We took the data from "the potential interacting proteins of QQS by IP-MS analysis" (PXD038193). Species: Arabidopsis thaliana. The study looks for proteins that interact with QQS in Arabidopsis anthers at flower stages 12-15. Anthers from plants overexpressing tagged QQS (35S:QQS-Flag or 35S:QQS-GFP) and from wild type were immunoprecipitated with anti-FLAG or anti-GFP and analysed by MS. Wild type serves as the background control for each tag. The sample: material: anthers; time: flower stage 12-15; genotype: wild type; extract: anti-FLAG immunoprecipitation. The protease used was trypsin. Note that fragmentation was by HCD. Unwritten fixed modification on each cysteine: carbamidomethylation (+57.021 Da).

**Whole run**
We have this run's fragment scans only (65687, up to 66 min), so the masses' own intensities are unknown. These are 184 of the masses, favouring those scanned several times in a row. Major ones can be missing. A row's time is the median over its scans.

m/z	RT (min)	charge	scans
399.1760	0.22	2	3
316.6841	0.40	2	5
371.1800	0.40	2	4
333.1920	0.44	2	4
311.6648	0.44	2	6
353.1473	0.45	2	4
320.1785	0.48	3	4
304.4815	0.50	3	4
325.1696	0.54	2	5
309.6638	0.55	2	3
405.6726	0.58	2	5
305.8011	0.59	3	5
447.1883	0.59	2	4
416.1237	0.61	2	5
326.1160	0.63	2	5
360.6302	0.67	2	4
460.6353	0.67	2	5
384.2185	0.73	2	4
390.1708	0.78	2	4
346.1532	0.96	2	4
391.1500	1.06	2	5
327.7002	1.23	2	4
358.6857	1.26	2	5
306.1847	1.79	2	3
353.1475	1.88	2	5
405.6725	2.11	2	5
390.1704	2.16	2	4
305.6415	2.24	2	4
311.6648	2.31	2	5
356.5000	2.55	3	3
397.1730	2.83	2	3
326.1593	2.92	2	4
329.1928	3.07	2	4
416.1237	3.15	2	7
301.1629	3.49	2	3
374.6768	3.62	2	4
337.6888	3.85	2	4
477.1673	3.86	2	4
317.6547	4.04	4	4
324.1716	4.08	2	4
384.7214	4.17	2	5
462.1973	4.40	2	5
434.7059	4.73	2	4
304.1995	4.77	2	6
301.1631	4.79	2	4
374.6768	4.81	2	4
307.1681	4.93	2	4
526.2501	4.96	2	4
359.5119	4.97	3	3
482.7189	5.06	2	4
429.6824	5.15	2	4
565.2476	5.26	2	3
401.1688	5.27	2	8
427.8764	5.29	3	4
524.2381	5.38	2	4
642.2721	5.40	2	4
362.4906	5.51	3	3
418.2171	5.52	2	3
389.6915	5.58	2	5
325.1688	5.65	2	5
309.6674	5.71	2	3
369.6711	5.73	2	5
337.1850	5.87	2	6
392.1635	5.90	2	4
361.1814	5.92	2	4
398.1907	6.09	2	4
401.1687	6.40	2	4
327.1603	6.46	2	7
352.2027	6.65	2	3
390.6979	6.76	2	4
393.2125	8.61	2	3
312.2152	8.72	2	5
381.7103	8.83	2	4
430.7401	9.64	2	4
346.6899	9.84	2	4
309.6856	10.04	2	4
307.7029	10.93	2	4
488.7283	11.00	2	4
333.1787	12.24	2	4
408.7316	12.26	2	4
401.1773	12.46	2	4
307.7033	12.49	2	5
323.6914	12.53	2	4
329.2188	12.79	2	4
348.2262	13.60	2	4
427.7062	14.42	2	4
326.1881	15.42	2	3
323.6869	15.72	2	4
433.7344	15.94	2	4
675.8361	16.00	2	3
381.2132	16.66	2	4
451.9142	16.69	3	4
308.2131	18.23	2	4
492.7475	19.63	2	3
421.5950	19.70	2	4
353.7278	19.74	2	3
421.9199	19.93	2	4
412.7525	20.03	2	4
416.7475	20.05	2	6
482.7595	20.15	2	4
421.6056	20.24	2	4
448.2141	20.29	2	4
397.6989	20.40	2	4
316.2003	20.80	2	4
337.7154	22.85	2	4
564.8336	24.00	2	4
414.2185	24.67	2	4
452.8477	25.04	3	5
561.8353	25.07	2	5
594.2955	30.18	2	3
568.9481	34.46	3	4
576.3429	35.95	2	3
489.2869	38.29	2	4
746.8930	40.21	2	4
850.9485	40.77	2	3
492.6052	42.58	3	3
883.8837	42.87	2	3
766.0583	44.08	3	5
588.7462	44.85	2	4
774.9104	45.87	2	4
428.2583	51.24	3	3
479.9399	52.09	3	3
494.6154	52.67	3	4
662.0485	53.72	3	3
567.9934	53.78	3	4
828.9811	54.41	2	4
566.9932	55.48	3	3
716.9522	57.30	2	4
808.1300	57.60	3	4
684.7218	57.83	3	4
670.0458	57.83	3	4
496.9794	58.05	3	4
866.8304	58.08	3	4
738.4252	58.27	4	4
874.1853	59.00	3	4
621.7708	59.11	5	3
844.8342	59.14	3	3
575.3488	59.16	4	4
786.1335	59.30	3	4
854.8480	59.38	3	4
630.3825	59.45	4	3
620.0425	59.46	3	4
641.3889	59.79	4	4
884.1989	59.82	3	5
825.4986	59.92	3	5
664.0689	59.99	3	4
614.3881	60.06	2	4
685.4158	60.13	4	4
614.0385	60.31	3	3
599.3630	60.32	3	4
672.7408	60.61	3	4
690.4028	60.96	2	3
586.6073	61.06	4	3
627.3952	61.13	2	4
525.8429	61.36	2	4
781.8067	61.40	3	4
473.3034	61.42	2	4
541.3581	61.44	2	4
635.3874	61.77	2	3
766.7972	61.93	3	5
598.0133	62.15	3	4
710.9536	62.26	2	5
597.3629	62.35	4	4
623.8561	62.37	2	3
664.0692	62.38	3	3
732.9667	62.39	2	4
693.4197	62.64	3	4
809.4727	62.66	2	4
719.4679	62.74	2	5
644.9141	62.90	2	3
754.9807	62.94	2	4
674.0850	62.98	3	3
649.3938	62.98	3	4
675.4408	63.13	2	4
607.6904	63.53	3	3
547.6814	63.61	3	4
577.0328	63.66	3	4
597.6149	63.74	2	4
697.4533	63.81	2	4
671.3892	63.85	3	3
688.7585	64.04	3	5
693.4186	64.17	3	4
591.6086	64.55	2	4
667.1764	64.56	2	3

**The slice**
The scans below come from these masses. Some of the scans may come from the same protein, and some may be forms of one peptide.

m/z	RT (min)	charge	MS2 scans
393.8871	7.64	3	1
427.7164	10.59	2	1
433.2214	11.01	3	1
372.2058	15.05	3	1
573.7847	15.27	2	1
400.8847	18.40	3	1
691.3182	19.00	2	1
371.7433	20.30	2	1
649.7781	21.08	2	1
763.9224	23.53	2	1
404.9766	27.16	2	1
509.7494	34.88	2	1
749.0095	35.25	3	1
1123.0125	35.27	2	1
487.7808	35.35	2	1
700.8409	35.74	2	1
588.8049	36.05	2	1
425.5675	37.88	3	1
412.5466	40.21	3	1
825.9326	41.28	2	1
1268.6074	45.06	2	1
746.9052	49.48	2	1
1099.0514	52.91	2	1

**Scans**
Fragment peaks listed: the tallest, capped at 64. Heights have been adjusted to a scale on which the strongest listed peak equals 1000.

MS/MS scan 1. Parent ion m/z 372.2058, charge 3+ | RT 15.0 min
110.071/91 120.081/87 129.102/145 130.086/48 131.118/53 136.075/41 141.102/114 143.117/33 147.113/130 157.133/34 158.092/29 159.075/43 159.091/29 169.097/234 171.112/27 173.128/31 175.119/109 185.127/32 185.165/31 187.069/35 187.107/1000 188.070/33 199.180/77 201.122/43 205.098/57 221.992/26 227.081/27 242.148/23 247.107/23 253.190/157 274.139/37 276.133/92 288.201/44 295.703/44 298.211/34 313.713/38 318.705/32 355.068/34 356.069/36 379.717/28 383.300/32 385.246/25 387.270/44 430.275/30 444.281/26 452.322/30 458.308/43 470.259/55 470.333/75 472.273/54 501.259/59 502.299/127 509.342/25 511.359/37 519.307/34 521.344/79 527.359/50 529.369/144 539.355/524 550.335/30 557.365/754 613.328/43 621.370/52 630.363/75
Peaks accounted for:
* 175.119 = y(1) +R
* 550.335 = y(4) +VIY
* 621.370 = y(5) +A
* 379.717 = y(6)^2 +H
* 501.259 = y(9)^2 +GAD
* 171.112 = b(2) +IG
* 242.148 = b(3) +A
* 158.092 = y(1)-NH3
* 143.117 = a(2)
* 110.071 = Imm-H
* 136.075 = Imm-Y
Peptide candidates: {"IGADHAVIYR": "90%", "LSFHQVDLR": "5%"}
The evidence is split between these peptides.
Source protein: Probable pectinesterase/pectinesterase inhibitor 34 (PME34, Q9M3B0)

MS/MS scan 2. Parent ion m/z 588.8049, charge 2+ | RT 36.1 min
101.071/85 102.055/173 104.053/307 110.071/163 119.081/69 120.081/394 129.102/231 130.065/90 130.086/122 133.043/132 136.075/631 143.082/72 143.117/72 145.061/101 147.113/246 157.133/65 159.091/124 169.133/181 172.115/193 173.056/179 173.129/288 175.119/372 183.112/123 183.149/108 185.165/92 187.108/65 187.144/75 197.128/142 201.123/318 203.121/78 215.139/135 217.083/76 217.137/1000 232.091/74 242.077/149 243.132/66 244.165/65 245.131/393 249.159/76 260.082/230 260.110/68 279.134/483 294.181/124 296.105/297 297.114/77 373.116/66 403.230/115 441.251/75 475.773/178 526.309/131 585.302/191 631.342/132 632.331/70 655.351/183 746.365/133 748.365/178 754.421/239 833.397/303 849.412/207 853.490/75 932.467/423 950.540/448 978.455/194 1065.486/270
Peaks accounted for:
* 175.119 = y(1) +R
* 403.230 = y(3) +LD
* 631.342 = y(5) +LD
* 746.365 = y(6) +D
* 833.397 = y(7) +S
* 932.467 = y(8) +V
* 245.131 = b(2) +MI
* 217.137 = a(2)
* 104.053 = Imm-M
Peptide candidates: {"MIVSDLDLDR": "90%"}
Source protein: Coronatine-insensitive protein 1 (COI1, O04197)
Apparently also in the isolation window: DGSMVCYPVVETIHR (3+, m/z 588.28): b(2) 173.056, y(4) 526.309, y(5) 655.351, y(6) 754.421, y(7) 853.490, y(8) 950.540

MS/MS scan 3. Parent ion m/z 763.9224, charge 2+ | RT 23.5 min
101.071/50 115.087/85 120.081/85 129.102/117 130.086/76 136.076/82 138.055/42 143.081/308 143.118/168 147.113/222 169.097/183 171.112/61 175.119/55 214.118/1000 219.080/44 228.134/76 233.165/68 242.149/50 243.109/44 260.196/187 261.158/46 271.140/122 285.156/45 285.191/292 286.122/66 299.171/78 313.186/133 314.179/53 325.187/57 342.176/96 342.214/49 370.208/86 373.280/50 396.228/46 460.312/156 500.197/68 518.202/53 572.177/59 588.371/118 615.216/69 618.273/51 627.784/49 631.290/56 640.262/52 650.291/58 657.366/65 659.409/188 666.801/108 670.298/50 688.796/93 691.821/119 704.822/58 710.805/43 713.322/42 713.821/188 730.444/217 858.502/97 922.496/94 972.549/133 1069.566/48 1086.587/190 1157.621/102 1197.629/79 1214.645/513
Peaks accounted for:
* 147.113 = y(1) +K
* 260.196 = y(2) +L
* 373.280 = y(3) +I
* 460.312 = y(4) +S
* 588.371 = y(5) +Q
* 659.409 = y(6) +A
* 730.444 = y(7) +A
* 858.502 = y(8) +Q
* 972.549 = y(9) +N
* 1086.587 = y(10) +N
* 1157.621 = y(11) +A
* 1214.645 = y(12) +G
* 657.366 = y(13)^2 +V
* 143.081 = b(2) +AA
* 214.118 = b(3) +A
* 313.186 = b(4) +V
* 370.208 = b(5) +G
* 129.102 = y(1)-H2O
* 130.086 = y(1)-NH3
* 1069.566 = y(10)-NH3
* 1197.629 = y(12)-NH3
* 115.087 = a(2)
* 285.191 = a(4)
* 342.214 = a(5)
* 143.118 = internal AV-CO
* 171.112 = internal AV
* 228.134 = internal AVG
* 242.149 = internal AAV
* 243.109 = internal NQ
* 271.140 = internal QAA
* 299.171 = internal AAVG
* 342.176 = internal VGAN
* 101.071 = Imm-Q
Peptide candidates: {"AAAVGANNQAAQSILK": "99%"}
Source protein: Proteasome subunit alpha type-4-A (PAC1, O81148) (or a close relative)

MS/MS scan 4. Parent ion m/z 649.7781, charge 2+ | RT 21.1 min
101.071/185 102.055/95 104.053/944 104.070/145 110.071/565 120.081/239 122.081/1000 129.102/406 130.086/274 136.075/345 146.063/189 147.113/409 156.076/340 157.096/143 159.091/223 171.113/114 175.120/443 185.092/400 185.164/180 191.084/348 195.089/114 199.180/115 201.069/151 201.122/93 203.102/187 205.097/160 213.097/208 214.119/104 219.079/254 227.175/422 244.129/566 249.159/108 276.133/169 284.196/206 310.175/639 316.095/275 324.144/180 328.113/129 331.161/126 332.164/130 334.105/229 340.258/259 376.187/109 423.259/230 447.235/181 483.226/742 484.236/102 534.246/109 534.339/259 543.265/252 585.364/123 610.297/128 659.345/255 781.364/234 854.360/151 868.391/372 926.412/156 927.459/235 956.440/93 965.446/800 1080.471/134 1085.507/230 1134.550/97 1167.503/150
Peaks accounted for:
* 147.113 = y(1) +K
* 447.235 = y(4) +GGW
* 610.297 = y(5) +Y
* 781.364 = y(7) +GN
* 868.391 = y(8) +S
* 965.446 = y(9) +P
* 483.226 = y(9)^2
* 1080.471 = y(10) +D
* 1167.503 = y(11) +S
* 219.079 = b(2) +MS
* 334.105 = b(3) +D
* 129.102 = y(1)-H2O
* 130.086 = y(1)-NH3
* 201.069 = b(2)-H2O
* 316.095 = b(3)-H2O
* 191.084 = a(2)
* 104.053 = Imm-M
* 136.075 = Imm-Y
* 159.091 = Imm-W
Peptide candidates: {"MSDPSGNYGGWK": "99%"}
Source protein: Proteasome subunit alpha type-4-A (PAC1, O81148)

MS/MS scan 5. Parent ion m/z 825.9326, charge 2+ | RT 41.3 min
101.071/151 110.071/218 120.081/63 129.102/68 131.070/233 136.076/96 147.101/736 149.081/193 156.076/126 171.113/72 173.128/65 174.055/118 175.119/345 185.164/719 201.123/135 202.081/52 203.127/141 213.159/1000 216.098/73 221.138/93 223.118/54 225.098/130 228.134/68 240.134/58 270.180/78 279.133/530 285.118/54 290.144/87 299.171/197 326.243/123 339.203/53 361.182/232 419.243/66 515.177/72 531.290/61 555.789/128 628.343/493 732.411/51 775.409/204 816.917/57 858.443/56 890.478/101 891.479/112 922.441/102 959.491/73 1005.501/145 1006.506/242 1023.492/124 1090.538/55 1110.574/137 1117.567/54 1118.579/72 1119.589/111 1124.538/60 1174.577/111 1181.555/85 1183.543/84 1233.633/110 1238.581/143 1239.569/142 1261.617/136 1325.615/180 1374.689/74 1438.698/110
Peaks accounted for:
* 175.119 = y(1) +R
* 290.144 = y(2) +D
* 361.182 = y(3) +A
* 531.290 = y(5) +GI
* 628.343 = y(6) +P
* 775.409 = y(7) +F
* 922.441 = y(8) +M(ox)
* 1023.492 = y(9) +T
* 1124.538 = y(10) +T
* 1181.555 = y(11) +G
* 1238.581 = y(12) +G
* 1325.615 = y(13) +S
* 1438.698 = y(14) +L
* 213.159 = b(2) +IV
* 326.243 = b(3) +L
* 959.491 = y(9)-CH4SO
* 1117.567 = y(11)-CH4SO
* 1174.577 = y(12)-CH4SO
* 1261.617 = y(13)-CH4SO
* 858.443 = b(9)-H2O
* 1005.501 = b(10)-H2O
* 185.164 = a(2)
* 816.917 = precursor-H2O^2
* 171.113 = internal GI
* 173.128 = internal LS-CO
* 201.123 = internal LS
* 202.081 = internal SGG
* 216.098 = internal GGT
* 339.203 = internal PGIA
* 120.081 = Imm-F
* 1118.579 = y(11)-CH4SO 13C
Peptide candidates: {"IVLSGGTTM(ox)FPGIADR": "99%"}
Source protein: Actin-11 (ACT11, P53496) (or a close relative)

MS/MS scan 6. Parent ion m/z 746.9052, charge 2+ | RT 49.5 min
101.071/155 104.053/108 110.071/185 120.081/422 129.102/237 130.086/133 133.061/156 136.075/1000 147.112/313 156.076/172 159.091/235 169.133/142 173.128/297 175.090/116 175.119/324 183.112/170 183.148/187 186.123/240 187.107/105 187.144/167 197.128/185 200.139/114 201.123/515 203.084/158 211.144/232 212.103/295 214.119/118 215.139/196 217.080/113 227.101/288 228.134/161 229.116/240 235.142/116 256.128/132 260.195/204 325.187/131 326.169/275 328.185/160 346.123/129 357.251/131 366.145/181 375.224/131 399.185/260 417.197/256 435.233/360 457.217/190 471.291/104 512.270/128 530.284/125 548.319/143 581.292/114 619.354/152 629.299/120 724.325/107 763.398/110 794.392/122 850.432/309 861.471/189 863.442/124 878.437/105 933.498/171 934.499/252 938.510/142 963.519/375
Peaks accounted for:
* 147.112 = y(1) +K
* 260.195 = y(2) +L
* 375.224 = y(3) +D
* 619.354 = y(5) +MI
* 763.398 = y(7) +SG
* 850.432 = y(8) +S
* 963.519 = y(9) +L
* 201.123 = b(2) +LS
* 417.197 = b(4) +DT
* 530.284 = b(5) +I
* 129.102 = y(1)-H2O
* 130.086 = y(1)-NH3
* 183.112 = b(2)-H2O
* 399.185 = b(4)-H2O
* 512.270 = b(5)-H2O
* 173.128 = a(2)
* 104.053 = Imm-M
Peptide candidates: {"LSDTILSSGMIDLK": "90%"}
Source protein: Ribosomal RNA-processing protein 43 (At1g60080, Q9ZUI4)

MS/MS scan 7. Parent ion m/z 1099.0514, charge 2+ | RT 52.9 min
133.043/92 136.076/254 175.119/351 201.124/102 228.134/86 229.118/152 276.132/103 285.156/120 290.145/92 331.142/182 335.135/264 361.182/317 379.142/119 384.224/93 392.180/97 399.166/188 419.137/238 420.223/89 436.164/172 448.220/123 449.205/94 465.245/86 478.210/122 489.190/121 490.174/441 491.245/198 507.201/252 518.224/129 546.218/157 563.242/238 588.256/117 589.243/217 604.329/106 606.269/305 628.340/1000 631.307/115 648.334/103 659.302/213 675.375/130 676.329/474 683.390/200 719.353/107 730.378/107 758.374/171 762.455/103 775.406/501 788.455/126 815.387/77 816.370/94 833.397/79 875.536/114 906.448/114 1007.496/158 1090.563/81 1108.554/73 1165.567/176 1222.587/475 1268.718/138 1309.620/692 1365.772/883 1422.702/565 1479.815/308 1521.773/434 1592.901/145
Compared with scan 5, this peptide measures about 546.24 Da heavier. Shared peaks include scan 5's y(1), y(2), y(3) and y(6).
Peaks accounted for:
* 175.119 = y(1) +R
* 290.145 = y(2) +D
* 361.182 = y(3) +A
* 628.340 = y(6) +PGI
* 906.448 = y(8) +MF
* 1007.496 = y(9) +T
* 1108.554 = y(10) +T
* 1165.567 = y(11) +G
* 1222.587 = y(12) +G
* 1309.620 = y(13) +S
* 1521.773 = y(15) +VL
* 229.118 = b(2) +DL
* 392.180 = b(3) +Y
* 449.205 = b(4) +G
* 563.242 = b(5) +N
* 676.329 = b(6) +I
* 1422.702 = b(14)
* 546.218 = b(5)-NH3
* 659.302 = b(6)-NH3
* 758.374 = b(7)-NH3
* 201.124 = a(2)
* 648.334 = a(6)
* 228.134 = internal NI
* 285.156 = internal GNI
* 335.135 = internal YGN
* 384.224 = internal GNIV
* 448.220 = internal LYGN
* 136.076 = Imm-Y
Peptide candidates: {"DLYGNIVLSGGTTMFPGIADR": "99%"}
Source protein: Actin-11 (ACT11, P53496) (or a close relative)
Apparently also in the isolation window: QFCAVINPPQAAILAIGSAEK (2+, m/z 1099.59): b(2) 276.132, b(3) 436.164, y(5) 491.245, b(4) 507.201, y(6) 604.329, b(5) 606.269, b(6) 719.353, y(8) 788.455, b(7) 833.397, y(13) 1268.718, y(14) 1365.772, y(15) 1479.815, y(16) 1592.901

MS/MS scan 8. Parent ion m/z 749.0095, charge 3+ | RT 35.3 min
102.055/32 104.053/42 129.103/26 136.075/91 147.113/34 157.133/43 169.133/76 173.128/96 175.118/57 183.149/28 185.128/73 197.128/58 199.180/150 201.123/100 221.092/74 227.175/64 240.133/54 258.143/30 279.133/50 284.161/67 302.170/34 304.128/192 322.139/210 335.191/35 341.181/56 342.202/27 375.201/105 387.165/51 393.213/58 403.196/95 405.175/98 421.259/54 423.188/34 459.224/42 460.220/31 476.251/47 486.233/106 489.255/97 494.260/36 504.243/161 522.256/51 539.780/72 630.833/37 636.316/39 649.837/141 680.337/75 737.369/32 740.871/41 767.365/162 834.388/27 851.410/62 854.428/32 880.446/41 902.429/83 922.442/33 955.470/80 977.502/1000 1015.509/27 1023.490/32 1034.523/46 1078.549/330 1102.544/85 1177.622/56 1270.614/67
Peaks accounted for:
* 147.113 = y(1) +K
* 636.316 = y(6)
* 737.369 = y(7) +T
* 851.410 = y(8) +N
* 922.442 = y(9) +A
* 1023.490 = y(10) +T
* 185.128 = b(2) +IA
* 129.103 = y(1)-H2O
* 258.143 = y(2)-H2O
* 834.388 = y(8)-NH3
* 157.133 = a(2)
* 102.055 = Imm-E
* 104.053 = Imm-M
* 136.075 = Imm-Y
Peptide candidates: {"IALDYEQEMETANTSSSVEK": "90%"}
Source protein: Actin-11 (ACT11, P53496)

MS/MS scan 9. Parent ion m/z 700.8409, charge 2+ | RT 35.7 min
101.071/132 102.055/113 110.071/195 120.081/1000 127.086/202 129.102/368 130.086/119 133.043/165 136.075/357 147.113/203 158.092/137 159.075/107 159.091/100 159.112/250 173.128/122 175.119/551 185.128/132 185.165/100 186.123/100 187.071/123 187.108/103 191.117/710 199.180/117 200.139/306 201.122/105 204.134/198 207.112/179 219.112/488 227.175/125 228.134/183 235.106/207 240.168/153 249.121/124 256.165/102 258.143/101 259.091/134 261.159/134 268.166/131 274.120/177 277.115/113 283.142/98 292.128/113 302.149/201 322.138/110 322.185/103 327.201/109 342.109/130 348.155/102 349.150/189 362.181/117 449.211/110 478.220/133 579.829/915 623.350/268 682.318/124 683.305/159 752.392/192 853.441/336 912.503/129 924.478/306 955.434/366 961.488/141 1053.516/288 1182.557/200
Peaks accounted for:
* 175.119 = y(1) +R
* 322.185 = y(2) +F
* 623.350 = y(5) +STL
* 752.392 = y(6) +E
* 853.441 = y(7) +T
* 924.478 = y(8) +A
* 1053.516 = y(9) +E
* 1182.557 = y(10) +E
* 219.112 = b(2) +AF
* 348.155 = b(3) +E
* 158.092 = y(1)-NH3
* 191.117 = a(2)
* 102.055 = Imm-E
* 120.081 = Imm-F
Peptide candidates: {"AFEEATESTLFR": "99%"}
Source protein: hypothetical protein (AT9943_LOCUS1120, A0A7G2DQG3)

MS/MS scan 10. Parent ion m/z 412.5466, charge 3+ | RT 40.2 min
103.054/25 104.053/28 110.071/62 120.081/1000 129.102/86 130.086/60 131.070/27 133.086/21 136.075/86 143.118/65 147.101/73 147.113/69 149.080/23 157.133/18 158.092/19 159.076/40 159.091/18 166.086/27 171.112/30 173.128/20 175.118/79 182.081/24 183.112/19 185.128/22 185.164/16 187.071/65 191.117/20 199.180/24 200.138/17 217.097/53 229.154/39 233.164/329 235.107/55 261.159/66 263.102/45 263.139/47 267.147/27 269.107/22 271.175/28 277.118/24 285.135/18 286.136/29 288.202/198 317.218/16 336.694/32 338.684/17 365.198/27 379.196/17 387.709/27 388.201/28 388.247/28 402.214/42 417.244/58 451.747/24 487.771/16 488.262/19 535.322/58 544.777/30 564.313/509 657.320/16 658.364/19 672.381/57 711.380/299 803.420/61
Peaks accounted for:
* 147.113 = y(1) +K
* 317.218 = y(3) +GL
* 535.322 = y(5) +FA
* 672.381 = y(6) +H
* 336.694 = y(6)^2
* 803.420 = y(7) +M
* 402.214 = y(7)^2
* 451.747 = y(8)^2 +V
* 544.777 = y(10)^2 +DA
* 263.102 = b(2) +FD
* 129.102 = y(1)-H2O
* 130.086 = y(1)-NH3
* 235.107 = a(2)
* 104.053 = Imm-M
* 110.071 = Imm-H
* 120.081 = Imm-F
Peptide candidates: {"FDAVMHFAGLK": "99%"}
Source protein: UDP-glucose 4-epimerase 4 (UGE4, Q9C7W7)

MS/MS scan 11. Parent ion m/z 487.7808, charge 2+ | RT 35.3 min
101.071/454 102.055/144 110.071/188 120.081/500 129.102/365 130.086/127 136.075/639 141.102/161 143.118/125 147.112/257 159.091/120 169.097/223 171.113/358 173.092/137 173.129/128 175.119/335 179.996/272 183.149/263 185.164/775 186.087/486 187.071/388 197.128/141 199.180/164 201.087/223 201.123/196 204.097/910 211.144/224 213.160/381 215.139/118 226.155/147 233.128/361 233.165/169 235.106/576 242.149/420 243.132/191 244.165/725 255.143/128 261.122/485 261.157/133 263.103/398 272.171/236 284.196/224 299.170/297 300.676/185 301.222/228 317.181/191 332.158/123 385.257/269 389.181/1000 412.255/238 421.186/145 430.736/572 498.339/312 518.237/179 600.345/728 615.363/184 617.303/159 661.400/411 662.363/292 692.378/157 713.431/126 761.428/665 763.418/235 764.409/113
Peaks accounted for:
* 147.112 = y(1) +K
* 244.165 = y(2) +P
* 692.378 = y(5) +YWV
* 763.418 = y(6) +A
* 430.736 = y(7)^2 +P
* 211.144 = b(2) +LP
* 129.102 = y(1)-H2O
* 130.086 = y(1)-NH3
* 226.155 = y(2)-H2O
* 183.149 = a(2)
* 136.075 = Imm-Y
* 159.091 = Imm-W
Peptide candidates: {"LPAYWVPK via the M+1 peak": "80%"}
Source protein: Acetate/butyrate--CoA ligase AAE7, peroxisomal (AAE7, Q8VZF1), if the peptide is right

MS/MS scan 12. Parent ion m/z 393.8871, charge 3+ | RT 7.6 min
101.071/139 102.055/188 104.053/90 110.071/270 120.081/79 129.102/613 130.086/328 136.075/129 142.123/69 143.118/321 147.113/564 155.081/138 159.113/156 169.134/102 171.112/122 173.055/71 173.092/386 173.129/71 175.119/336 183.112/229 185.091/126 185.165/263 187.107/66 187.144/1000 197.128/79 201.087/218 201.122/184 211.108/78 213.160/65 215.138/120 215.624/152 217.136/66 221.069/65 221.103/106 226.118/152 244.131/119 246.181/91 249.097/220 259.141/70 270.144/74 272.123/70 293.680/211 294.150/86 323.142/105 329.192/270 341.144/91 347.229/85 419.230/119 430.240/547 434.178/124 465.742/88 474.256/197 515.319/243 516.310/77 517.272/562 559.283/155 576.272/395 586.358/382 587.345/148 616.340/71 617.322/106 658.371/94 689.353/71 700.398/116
Peaks accounted for:
* 147.113 = y(1) +K
* 246.181 = y(2) +V
* 347.229 = y(3) +T
* 515.319 = y(5) +PA
* 700.398 = y(7) +GQ
* 419.230 = y(8)^2 +H
* 215.138 = b(2) +TI
* 517.272 = b(10)^2
* 129.102 = y(1)-H2O
* 130.086 = y(1)-NH3
* 201.122 = y(4)-NH3^2
* 474.256 = y(9)-H2O^2
* 197.128 = b(2)-H2O
* 187.144 = a(2)
* 270.144 = internal PAT
* 101.071 = Imm-Q
* 110.071 = Imm-H
Peptide candidates: {"TIQHGQPATVK": "99%"}
Source protein: Proteasome subunit beta type-6 (PBA1, Q8LD27)

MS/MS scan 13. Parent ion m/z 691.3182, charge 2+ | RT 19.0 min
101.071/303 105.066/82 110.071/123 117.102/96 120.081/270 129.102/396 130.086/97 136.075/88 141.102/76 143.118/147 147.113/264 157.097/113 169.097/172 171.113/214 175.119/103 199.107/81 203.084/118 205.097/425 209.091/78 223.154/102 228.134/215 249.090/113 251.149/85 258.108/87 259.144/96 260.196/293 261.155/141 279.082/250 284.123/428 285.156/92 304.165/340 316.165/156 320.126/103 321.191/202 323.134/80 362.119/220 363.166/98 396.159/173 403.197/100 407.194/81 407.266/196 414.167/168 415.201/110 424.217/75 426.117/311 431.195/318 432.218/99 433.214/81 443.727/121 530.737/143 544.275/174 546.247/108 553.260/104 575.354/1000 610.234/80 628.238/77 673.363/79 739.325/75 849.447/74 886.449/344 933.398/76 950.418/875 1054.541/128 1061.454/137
Peaks accounted for:
* 147.113 = y(1) +K
* 261.155 = y(2) +N
* 424.217 = y(3) +Y
* 553.260 = y(4) +E
* 739.325 = y(6) +AD
* 950.418 = y(8) +PN
* 205.097 = b(2) +FG
* 304.165 = b(3) +V
* 129.102 = y(1)-H2O
* 130.086 = y(1)-NH3
* 407.194 = y(3)-NH3
* 933.398 = y(8)-NH3
* 1061.454 = y(9)-NH3
* 530.737 = y(9)-H2O^2
* 415.201 = b(4)-NH3
* 285.156 = internal GVQ
* 101.071 = Imm-Q
* 120.081 = Imm-F
* 136.075 = Imm-Y
Peptide candidates: {"FGVQPNADEYNK": "90%"}
Source protein: Small ribosomal subunit protein mS80 (rPPR6) (At3g02650, P0C896)

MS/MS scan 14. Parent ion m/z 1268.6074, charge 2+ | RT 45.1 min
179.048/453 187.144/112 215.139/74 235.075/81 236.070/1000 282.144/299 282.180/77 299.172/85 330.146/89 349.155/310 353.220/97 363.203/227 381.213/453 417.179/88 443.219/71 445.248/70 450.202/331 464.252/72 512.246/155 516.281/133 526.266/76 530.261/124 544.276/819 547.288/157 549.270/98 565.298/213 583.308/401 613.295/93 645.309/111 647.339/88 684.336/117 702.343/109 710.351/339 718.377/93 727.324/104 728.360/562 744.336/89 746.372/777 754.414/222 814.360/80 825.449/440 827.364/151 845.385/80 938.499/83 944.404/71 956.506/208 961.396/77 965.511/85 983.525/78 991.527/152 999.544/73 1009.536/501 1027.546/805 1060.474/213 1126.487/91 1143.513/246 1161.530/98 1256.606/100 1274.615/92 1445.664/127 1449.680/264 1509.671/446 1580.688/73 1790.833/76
Peaks accounted for:
* 179.048 = y(1) +C
* 236.070 = y(2) +G
* 349.155 = y(3) +L
* 450.202 = y(4) +T
* 549.270 = y(5) +V
* 1126.487 = y(10)
* 1509.671 = y(15)
* 1790.833 = y(18) +PLA
* 583.308 = b(6)
* 746.372 = b(7) +Y
* 956.506 = b(9) +PL
* 1027.546 = b(10) +A
* 1445.664 = y(15)-CH4SO
* 282.144 = b(3)-H2O
* 565.298 = b(6)-H2O
* 728.360 = b(7)-H2O
* 938.499 = b(9)-H2O
* 1009.536 = b(10)-H2O
* 718.377 = a(7)
* 999.544 = a(10)
* 187.144 = internal TL-CO
* 215.139 = internal TL
* 235.075 = internal SM(ox)
* 282.180 = internal PLA
* 381.213 = internal PPSV
* 512.246 = internal PGSAAQ
* 544.276 = internal PPSVY
Peptide candidates: {"TTPPSVYPLAPGSAAQTNSM(ox)VTLGC": "90%"}

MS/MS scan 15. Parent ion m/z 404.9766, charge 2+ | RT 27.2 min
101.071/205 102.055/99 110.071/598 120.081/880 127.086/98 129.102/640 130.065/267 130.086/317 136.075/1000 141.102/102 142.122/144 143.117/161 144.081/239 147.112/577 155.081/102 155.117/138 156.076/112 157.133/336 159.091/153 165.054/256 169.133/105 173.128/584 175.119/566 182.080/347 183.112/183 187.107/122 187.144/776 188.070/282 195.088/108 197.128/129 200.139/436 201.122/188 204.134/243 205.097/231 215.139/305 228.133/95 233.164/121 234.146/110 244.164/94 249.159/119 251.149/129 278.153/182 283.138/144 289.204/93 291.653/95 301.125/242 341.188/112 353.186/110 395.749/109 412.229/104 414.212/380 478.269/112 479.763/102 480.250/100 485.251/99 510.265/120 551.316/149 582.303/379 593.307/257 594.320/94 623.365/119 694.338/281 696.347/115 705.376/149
Peaks accounted for: no assignments
Peptide candidates: unknown

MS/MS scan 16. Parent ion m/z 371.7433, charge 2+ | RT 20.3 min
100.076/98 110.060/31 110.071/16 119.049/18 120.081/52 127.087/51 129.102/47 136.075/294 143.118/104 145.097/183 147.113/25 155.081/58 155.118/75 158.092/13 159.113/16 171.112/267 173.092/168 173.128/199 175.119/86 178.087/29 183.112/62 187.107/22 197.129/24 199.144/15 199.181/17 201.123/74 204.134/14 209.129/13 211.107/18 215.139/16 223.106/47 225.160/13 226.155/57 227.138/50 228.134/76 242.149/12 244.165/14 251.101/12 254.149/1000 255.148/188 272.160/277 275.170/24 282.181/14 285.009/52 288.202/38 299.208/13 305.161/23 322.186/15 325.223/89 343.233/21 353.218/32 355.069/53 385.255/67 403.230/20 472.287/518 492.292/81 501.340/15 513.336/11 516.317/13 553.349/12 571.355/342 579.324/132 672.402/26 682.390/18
Peaks accounted for:
* 147.113 = y(1) +K
* 275.170 = y(2) +Q
* 501.340 = y(4) +IL
* 242.149 = b(3) +AGL
* 129.102 = y(1)-H2O
* 299.208 = y(5)-NH3^2
Peptide candidates: {"AGLILQK": "20%", "IQLLAGK": "15%"}
The evidence is split between these peptides.

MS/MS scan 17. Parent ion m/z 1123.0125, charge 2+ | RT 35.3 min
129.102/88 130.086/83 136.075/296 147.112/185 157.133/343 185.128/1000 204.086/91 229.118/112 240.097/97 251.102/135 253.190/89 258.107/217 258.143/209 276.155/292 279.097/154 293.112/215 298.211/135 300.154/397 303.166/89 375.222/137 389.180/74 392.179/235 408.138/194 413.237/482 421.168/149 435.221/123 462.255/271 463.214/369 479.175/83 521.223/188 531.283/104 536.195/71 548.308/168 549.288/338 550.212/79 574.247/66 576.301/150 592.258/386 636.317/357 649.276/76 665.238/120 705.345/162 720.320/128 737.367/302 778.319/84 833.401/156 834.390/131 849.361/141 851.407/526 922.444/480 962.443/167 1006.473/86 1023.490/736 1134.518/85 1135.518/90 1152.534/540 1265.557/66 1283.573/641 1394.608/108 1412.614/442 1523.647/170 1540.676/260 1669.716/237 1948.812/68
The same neutral mass as scan 8, at another charge and at about the same time. Shared peaks include that scan's b(2), y(1), y(6), y(7), y(8), y(9) and y(10).
Peaks accounted for:
* 147.112 = y(1) +K
* 276.155 = y(2) +E
* 375.222 = y(3) +V
* 462.255 = y(4) +S
* 549.288 = y(5) +S
* 636.317 = y(6) +S
* 737.367 = y(7) +T
* 851.407 = y(8) +N
* 922.444 = y(9) +A
* 1023.490 = y(10) +T
* 1152.534 = y(11) +E
* 1283.573 = y(12) +M
* 1412.614 = y(13) +E
* 1540.676 = y(14) +Q
* 1669.716 = y(15) +E
* 185.128 = b(2) +IA
* 298.211 = b(3) +L
* 413.237 = b(4) +D
* 576.301 = b(5) +Y
* 705.345 = b(6) +E
* 833.401 = b(7) +Q
* 962.443 = b(8) +E
* 1394.608 = b(12)
* 129.102 = y(1)-H2O
* 130.086 = y(1)-NH3
* 258.143 = y(2)-H2O
* 1006.473 = y(10)-NH3
* 1134.518 = y(11)-H2O
* 1265.557 = y(12)-H2O
* 1523.647 = y(14)-NH3
* 157.133 = a(2)
* 548.308 = a(5)
* 229.118 = internal LD
* 240.097 = internal EQ-H2O
* 251.102 = internal DY-CO
* 258.107 = internal EQ
* 279.097 = internal DY
* 293.112 = internal YE
* 300.154 = internal ALD
* 392.179 = internal LDY
* 408.138 = internal DYE
* 421.168 = internal YEQ
* 463.214 = internal ALDY
* 521.223 = internal LDYE
* 536.195 = internal DYEQ
* 550.212 = internal YEQE
* 136.075 = Imm-Y
* 1135.518 = y(11)-H2O 13C
Peptide candidates: {"IALDYEQEMETANTSSSVEK": "99%"}
Source protein: Actin-11 (ACT11, P53496)

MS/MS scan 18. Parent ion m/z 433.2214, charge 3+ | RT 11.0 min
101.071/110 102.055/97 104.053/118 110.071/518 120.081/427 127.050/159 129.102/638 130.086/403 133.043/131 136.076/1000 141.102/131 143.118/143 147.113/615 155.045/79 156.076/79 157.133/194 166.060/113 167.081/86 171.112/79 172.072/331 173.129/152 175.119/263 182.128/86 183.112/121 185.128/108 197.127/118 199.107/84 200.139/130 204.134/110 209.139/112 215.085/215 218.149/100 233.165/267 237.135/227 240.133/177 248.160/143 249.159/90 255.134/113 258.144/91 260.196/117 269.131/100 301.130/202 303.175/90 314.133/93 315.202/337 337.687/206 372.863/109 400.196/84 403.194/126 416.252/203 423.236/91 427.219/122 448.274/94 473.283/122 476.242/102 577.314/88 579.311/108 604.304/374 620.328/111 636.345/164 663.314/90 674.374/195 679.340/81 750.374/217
Peaks accounted for:
* 147.113 = y(1) +K
* 248.160 = y(2) +T
* 448.274 = y(4) +SL
* 577.314 = y(5) +E
* 674.374 = y(6) +P
* 337.687 = y(6)^2
* 301.130 = b(2) +YH
* 400.196 = b(3) +V
* 269.131 = b(4)^2 +H
* 129.102 = y(1)-H2O
* 130.086 = y(1)-NH3
* 427.219 = precursor-H2O^3
* 314.133 = internal SPE
* 102.055 = Imm-E
* 110.071 = Imm-H
* 136.076 = Imm-Y
Peptide candidates: {"YHVHSPESLTK": "99%"}
Source protein: Proteasome subunit alpha type-4-A (PAC1, O81148)

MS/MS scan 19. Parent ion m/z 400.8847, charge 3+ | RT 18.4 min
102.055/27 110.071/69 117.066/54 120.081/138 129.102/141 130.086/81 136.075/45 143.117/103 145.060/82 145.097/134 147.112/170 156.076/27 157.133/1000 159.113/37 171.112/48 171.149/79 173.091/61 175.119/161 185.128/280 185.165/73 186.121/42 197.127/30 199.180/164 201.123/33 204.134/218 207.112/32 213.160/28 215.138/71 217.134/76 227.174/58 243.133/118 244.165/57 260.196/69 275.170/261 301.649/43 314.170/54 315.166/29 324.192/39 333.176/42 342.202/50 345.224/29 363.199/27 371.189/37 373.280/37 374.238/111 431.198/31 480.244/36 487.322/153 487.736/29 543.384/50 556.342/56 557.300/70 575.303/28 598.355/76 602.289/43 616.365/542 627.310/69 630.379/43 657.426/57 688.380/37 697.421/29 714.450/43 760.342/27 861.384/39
Peaks accounted for:
* 175.119 = y(1) +R
* 363.199 = y(3) +ST
* 760.342 = y(6) +EMH
* 861.384 = y(7) +T
* 431.198 = y(7)^2
* 487.736 = y(8)^2 +I
* 227.174 = b(2) +II
* 199.180 = a(2)
* 102.055 = Imm-E
* 110.071 = Imm-H
Peptide candidates: {"IIITEMHSTR": "90%"}
Source protein: hypothetical protein (AT9943_LOCUS1120, A0A7G2DQG3)

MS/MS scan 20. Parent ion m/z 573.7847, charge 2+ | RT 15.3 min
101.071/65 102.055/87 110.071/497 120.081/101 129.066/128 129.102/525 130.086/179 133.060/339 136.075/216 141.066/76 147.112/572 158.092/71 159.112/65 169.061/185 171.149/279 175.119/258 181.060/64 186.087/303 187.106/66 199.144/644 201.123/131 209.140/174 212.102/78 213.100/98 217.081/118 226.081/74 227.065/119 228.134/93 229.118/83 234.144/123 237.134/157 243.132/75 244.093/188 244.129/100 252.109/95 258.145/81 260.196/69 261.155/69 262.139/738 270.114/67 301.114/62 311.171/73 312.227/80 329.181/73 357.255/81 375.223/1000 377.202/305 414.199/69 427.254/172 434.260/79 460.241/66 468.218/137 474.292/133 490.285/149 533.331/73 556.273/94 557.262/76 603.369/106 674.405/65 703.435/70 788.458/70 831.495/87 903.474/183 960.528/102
Peaks accounted for:
* 147.112 = y(1) +K
* 377.202 = y(3) +TE
* 490.285 = y(4) +I
* 603.369 = y(5) +L
* 674.405 = y(6) +A
* 903.474 = y(8) +DN
* 244.093 = b(2) +DQ
* 129.102 = y(1)-H2O
* 130.086 = y(1)-NH3
* 258.145 = y(2)-H2O
* 226.081 = b(2)-H2O
* 227.065 = b(2)-NH3
* 101.071 = Imm-Q
* 102.055 = Imm-E
Peptide candidates: {"DQDNALITEK": "99%"}
Source protein: Ribosomal RNA-processing protein 43 (At1g60080, Q9ZUI4)
Apparently also in the isolation window: GQEGAGIVTVSK (2+, m/z 573.31): b(2) 186.087, y(2) 234.144, y(4) 434.260, y(5) 533.331, y(7) 703.435, y(9) 831.495, y(10) 960.528

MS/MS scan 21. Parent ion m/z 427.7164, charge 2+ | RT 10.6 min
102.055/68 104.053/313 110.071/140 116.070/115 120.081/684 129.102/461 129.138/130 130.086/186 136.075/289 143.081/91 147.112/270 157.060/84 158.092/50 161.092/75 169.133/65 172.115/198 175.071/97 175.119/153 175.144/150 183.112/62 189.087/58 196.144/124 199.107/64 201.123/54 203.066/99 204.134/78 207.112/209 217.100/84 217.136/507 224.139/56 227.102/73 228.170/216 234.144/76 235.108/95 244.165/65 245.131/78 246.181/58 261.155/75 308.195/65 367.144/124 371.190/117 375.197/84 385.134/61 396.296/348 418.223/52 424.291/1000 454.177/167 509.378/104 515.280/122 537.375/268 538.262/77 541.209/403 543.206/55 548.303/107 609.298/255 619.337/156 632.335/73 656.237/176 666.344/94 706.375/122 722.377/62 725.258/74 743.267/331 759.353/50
Peaks accounted for:
* 147.112 = y(1) +K
* 261.155 = y(2) +N
* 375.197 = y(3) +N
* 538.262 = y(4) +Y
* 609.298 = y(5) +A
* 722.377 = y(6) +L
* 245.131 = b(2) +ML
* 129.102 = y(1)-H2O
* 130.086 = y(1)-NH3
* 217.136 = a(2)
* 104.053 = Imm-M
* 136.075 = Imm-Y
Peptide candidates: {"MLAYNNK via the M+1 peak": "95%"}
Source protein: Proteasome subunit beta type-6 (PBA1, Q8LD27)

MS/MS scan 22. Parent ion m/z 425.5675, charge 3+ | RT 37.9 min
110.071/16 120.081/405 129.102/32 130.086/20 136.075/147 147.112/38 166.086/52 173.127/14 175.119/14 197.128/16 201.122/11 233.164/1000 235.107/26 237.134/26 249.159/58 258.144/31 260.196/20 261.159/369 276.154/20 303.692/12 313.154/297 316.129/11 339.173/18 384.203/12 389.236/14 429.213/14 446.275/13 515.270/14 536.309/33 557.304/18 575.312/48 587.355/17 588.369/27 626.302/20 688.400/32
Peaks accounted for:
* 147.112 = y(1) +K
* 276.154 = y(2) +E
* 389.236 = y(3) +L
* 536.309 = y(4) +F
* 237.134 = b(2) +VH
* 384.203 = b(3) +F
* 626.302 = b(5) +NQ
* 129.102 = y(1)-H2O
* 130.086 = y(1)-NH3
* 258.144 = y(2)-H2O
* 110.071 = Imm-H
* 120.081 = Imm-F
Peptide candidates: {"VHFNQLFLEK": "99%"}
Source protein: LIM domain-containing protein PLIM2a (PLIM2A, O80839)

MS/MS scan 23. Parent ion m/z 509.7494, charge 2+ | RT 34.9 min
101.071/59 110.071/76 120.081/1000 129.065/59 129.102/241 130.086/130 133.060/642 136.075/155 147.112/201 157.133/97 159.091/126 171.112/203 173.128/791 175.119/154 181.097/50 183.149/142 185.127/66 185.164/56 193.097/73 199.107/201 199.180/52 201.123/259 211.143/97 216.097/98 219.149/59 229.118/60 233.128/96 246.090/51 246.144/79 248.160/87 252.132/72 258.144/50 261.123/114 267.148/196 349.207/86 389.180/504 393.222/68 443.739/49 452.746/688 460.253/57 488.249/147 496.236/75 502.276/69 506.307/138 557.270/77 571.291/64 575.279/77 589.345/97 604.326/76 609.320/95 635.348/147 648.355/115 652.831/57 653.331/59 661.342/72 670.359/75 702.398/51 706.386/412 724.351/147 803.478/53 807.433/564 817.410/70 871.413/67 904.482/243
Peaks accounted for:
* 147.112 = y(1) +K
* 496.236 = y(4) +GYE
* 609.320 = y(5) +I
* 724.351 = y(6) +D
* 871.413 = y(7) +F
* 129.102 = y(1)-H2O
* 130.086 = y(1)-NH3
* 258.144 = y(2)-H2O
* 267.148 = a(2)
* 120.081 = Imm-F
* 136.075 = Imm-Y
Peptide candidates: {"FFDIGYEK": "99%"}
Source protein: hypothetical protein (AT9943_LOCUS1120, A0A7G2DQG3)

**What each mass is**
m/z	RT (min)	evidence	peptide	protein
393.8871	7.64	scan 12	TIQHGQPATVK	PBA1
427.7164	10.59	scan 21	MLAYNNK via the M+1 peak	PBA1
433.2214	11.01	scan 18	YHVHSPESLTK	PAC1
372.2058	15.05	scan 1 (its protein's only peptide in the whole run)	IGADHAVIYR	PME34 (rests on one peptide)
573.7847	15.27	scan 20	DQDNALITEK	Ribosomal RNA-processing protein 43 (Q9ZUI4)
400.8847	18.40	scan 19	IIITEMHSTR	hypothetical protein (A0A7G2DQG3)
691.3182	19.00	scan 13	FGVQPNADEYNK	At3g02650
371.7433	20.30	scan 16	AGLILQK (only a guess)	-
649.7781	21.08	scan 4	MSDPSGNYGGWK	PAC1
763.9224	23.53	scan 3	AAAVGANNQAAQSILK	PAC1 (or a close relative)
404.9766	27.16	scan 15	unassigned	-
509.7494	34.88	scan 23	FFDIGYEK	hypothetical protein (A0A7G2DQG3)
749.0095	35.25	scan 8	IALDYEQEMETANTSSSVEK	ACT11
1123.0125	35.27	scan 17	IALDYEQEMETANTSSSVEK	ACT11
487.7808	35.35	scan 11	LPAYWVPK via the M+1 peak (uncertain)	AAE7, if the peptide is right
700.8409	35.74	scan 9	AFEEATESTLFR	hypothetical protein (A0A7G2DQG3)
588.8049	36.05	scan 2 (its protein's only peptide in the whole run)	MIVSDLDLDR	COI1 (rests on one peptide)
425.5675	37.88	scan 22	VHFNQLFLEK	PLIM2A
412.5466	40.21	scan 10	FDAVMHFAGLK	UGE4
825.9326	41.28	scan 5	IVLSGGTTM(ox)FPGIADR	ACT11 (or a close relative)
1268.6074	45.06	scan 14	TTPPSVYPLAPGSAAQTNSM(ox)VTLGC	-
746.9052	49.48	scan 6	LSDTILSSGMIDLK	Ribosomal RNA-processing protein 43 (Q9ZUI4)
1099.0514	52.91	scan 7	DLYGNIVLSGGTTMFPGIADR	ACT11 (or a close relative)

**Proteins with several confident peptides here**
- Scans 3, 4 and 18: 3 peptides of Proteasome subunit alpha type-4-A (PAC1, O81148). These scans cover residues 149-176 and 225-235 of its 250 residues. 1 of the peptides could also come from a close relative.
- Scans 5, 7, 8 and 17: 3 peptides of Actin-11 (ACT11, P53496). These scans cover residues 221-240 and 294-314 of its 377 residues. 2 of the peptides could also come from a close relative.
- Scans 6 and 20: 2 peptides of Ribosomal RNA-processing protein 43 (At1g60080, Q9ZUI4). These scans cover residues 123-136 and 198-207 of its 302 residues.
- Scans 9, 19 and 23: 3 peptides of hypothetical protein (AT9943_LOCUS1120, A0A7G2DQG3). These scans cover residues 215-226, 694-703 and 796-803 of its 1084 residues.
- Scans 12 and 21: 2 peptides of Proteasome subunit beta type-6 (PBA1, Q8LD27). These scans cover residues 79-89 and 97-103 of its 233 residues.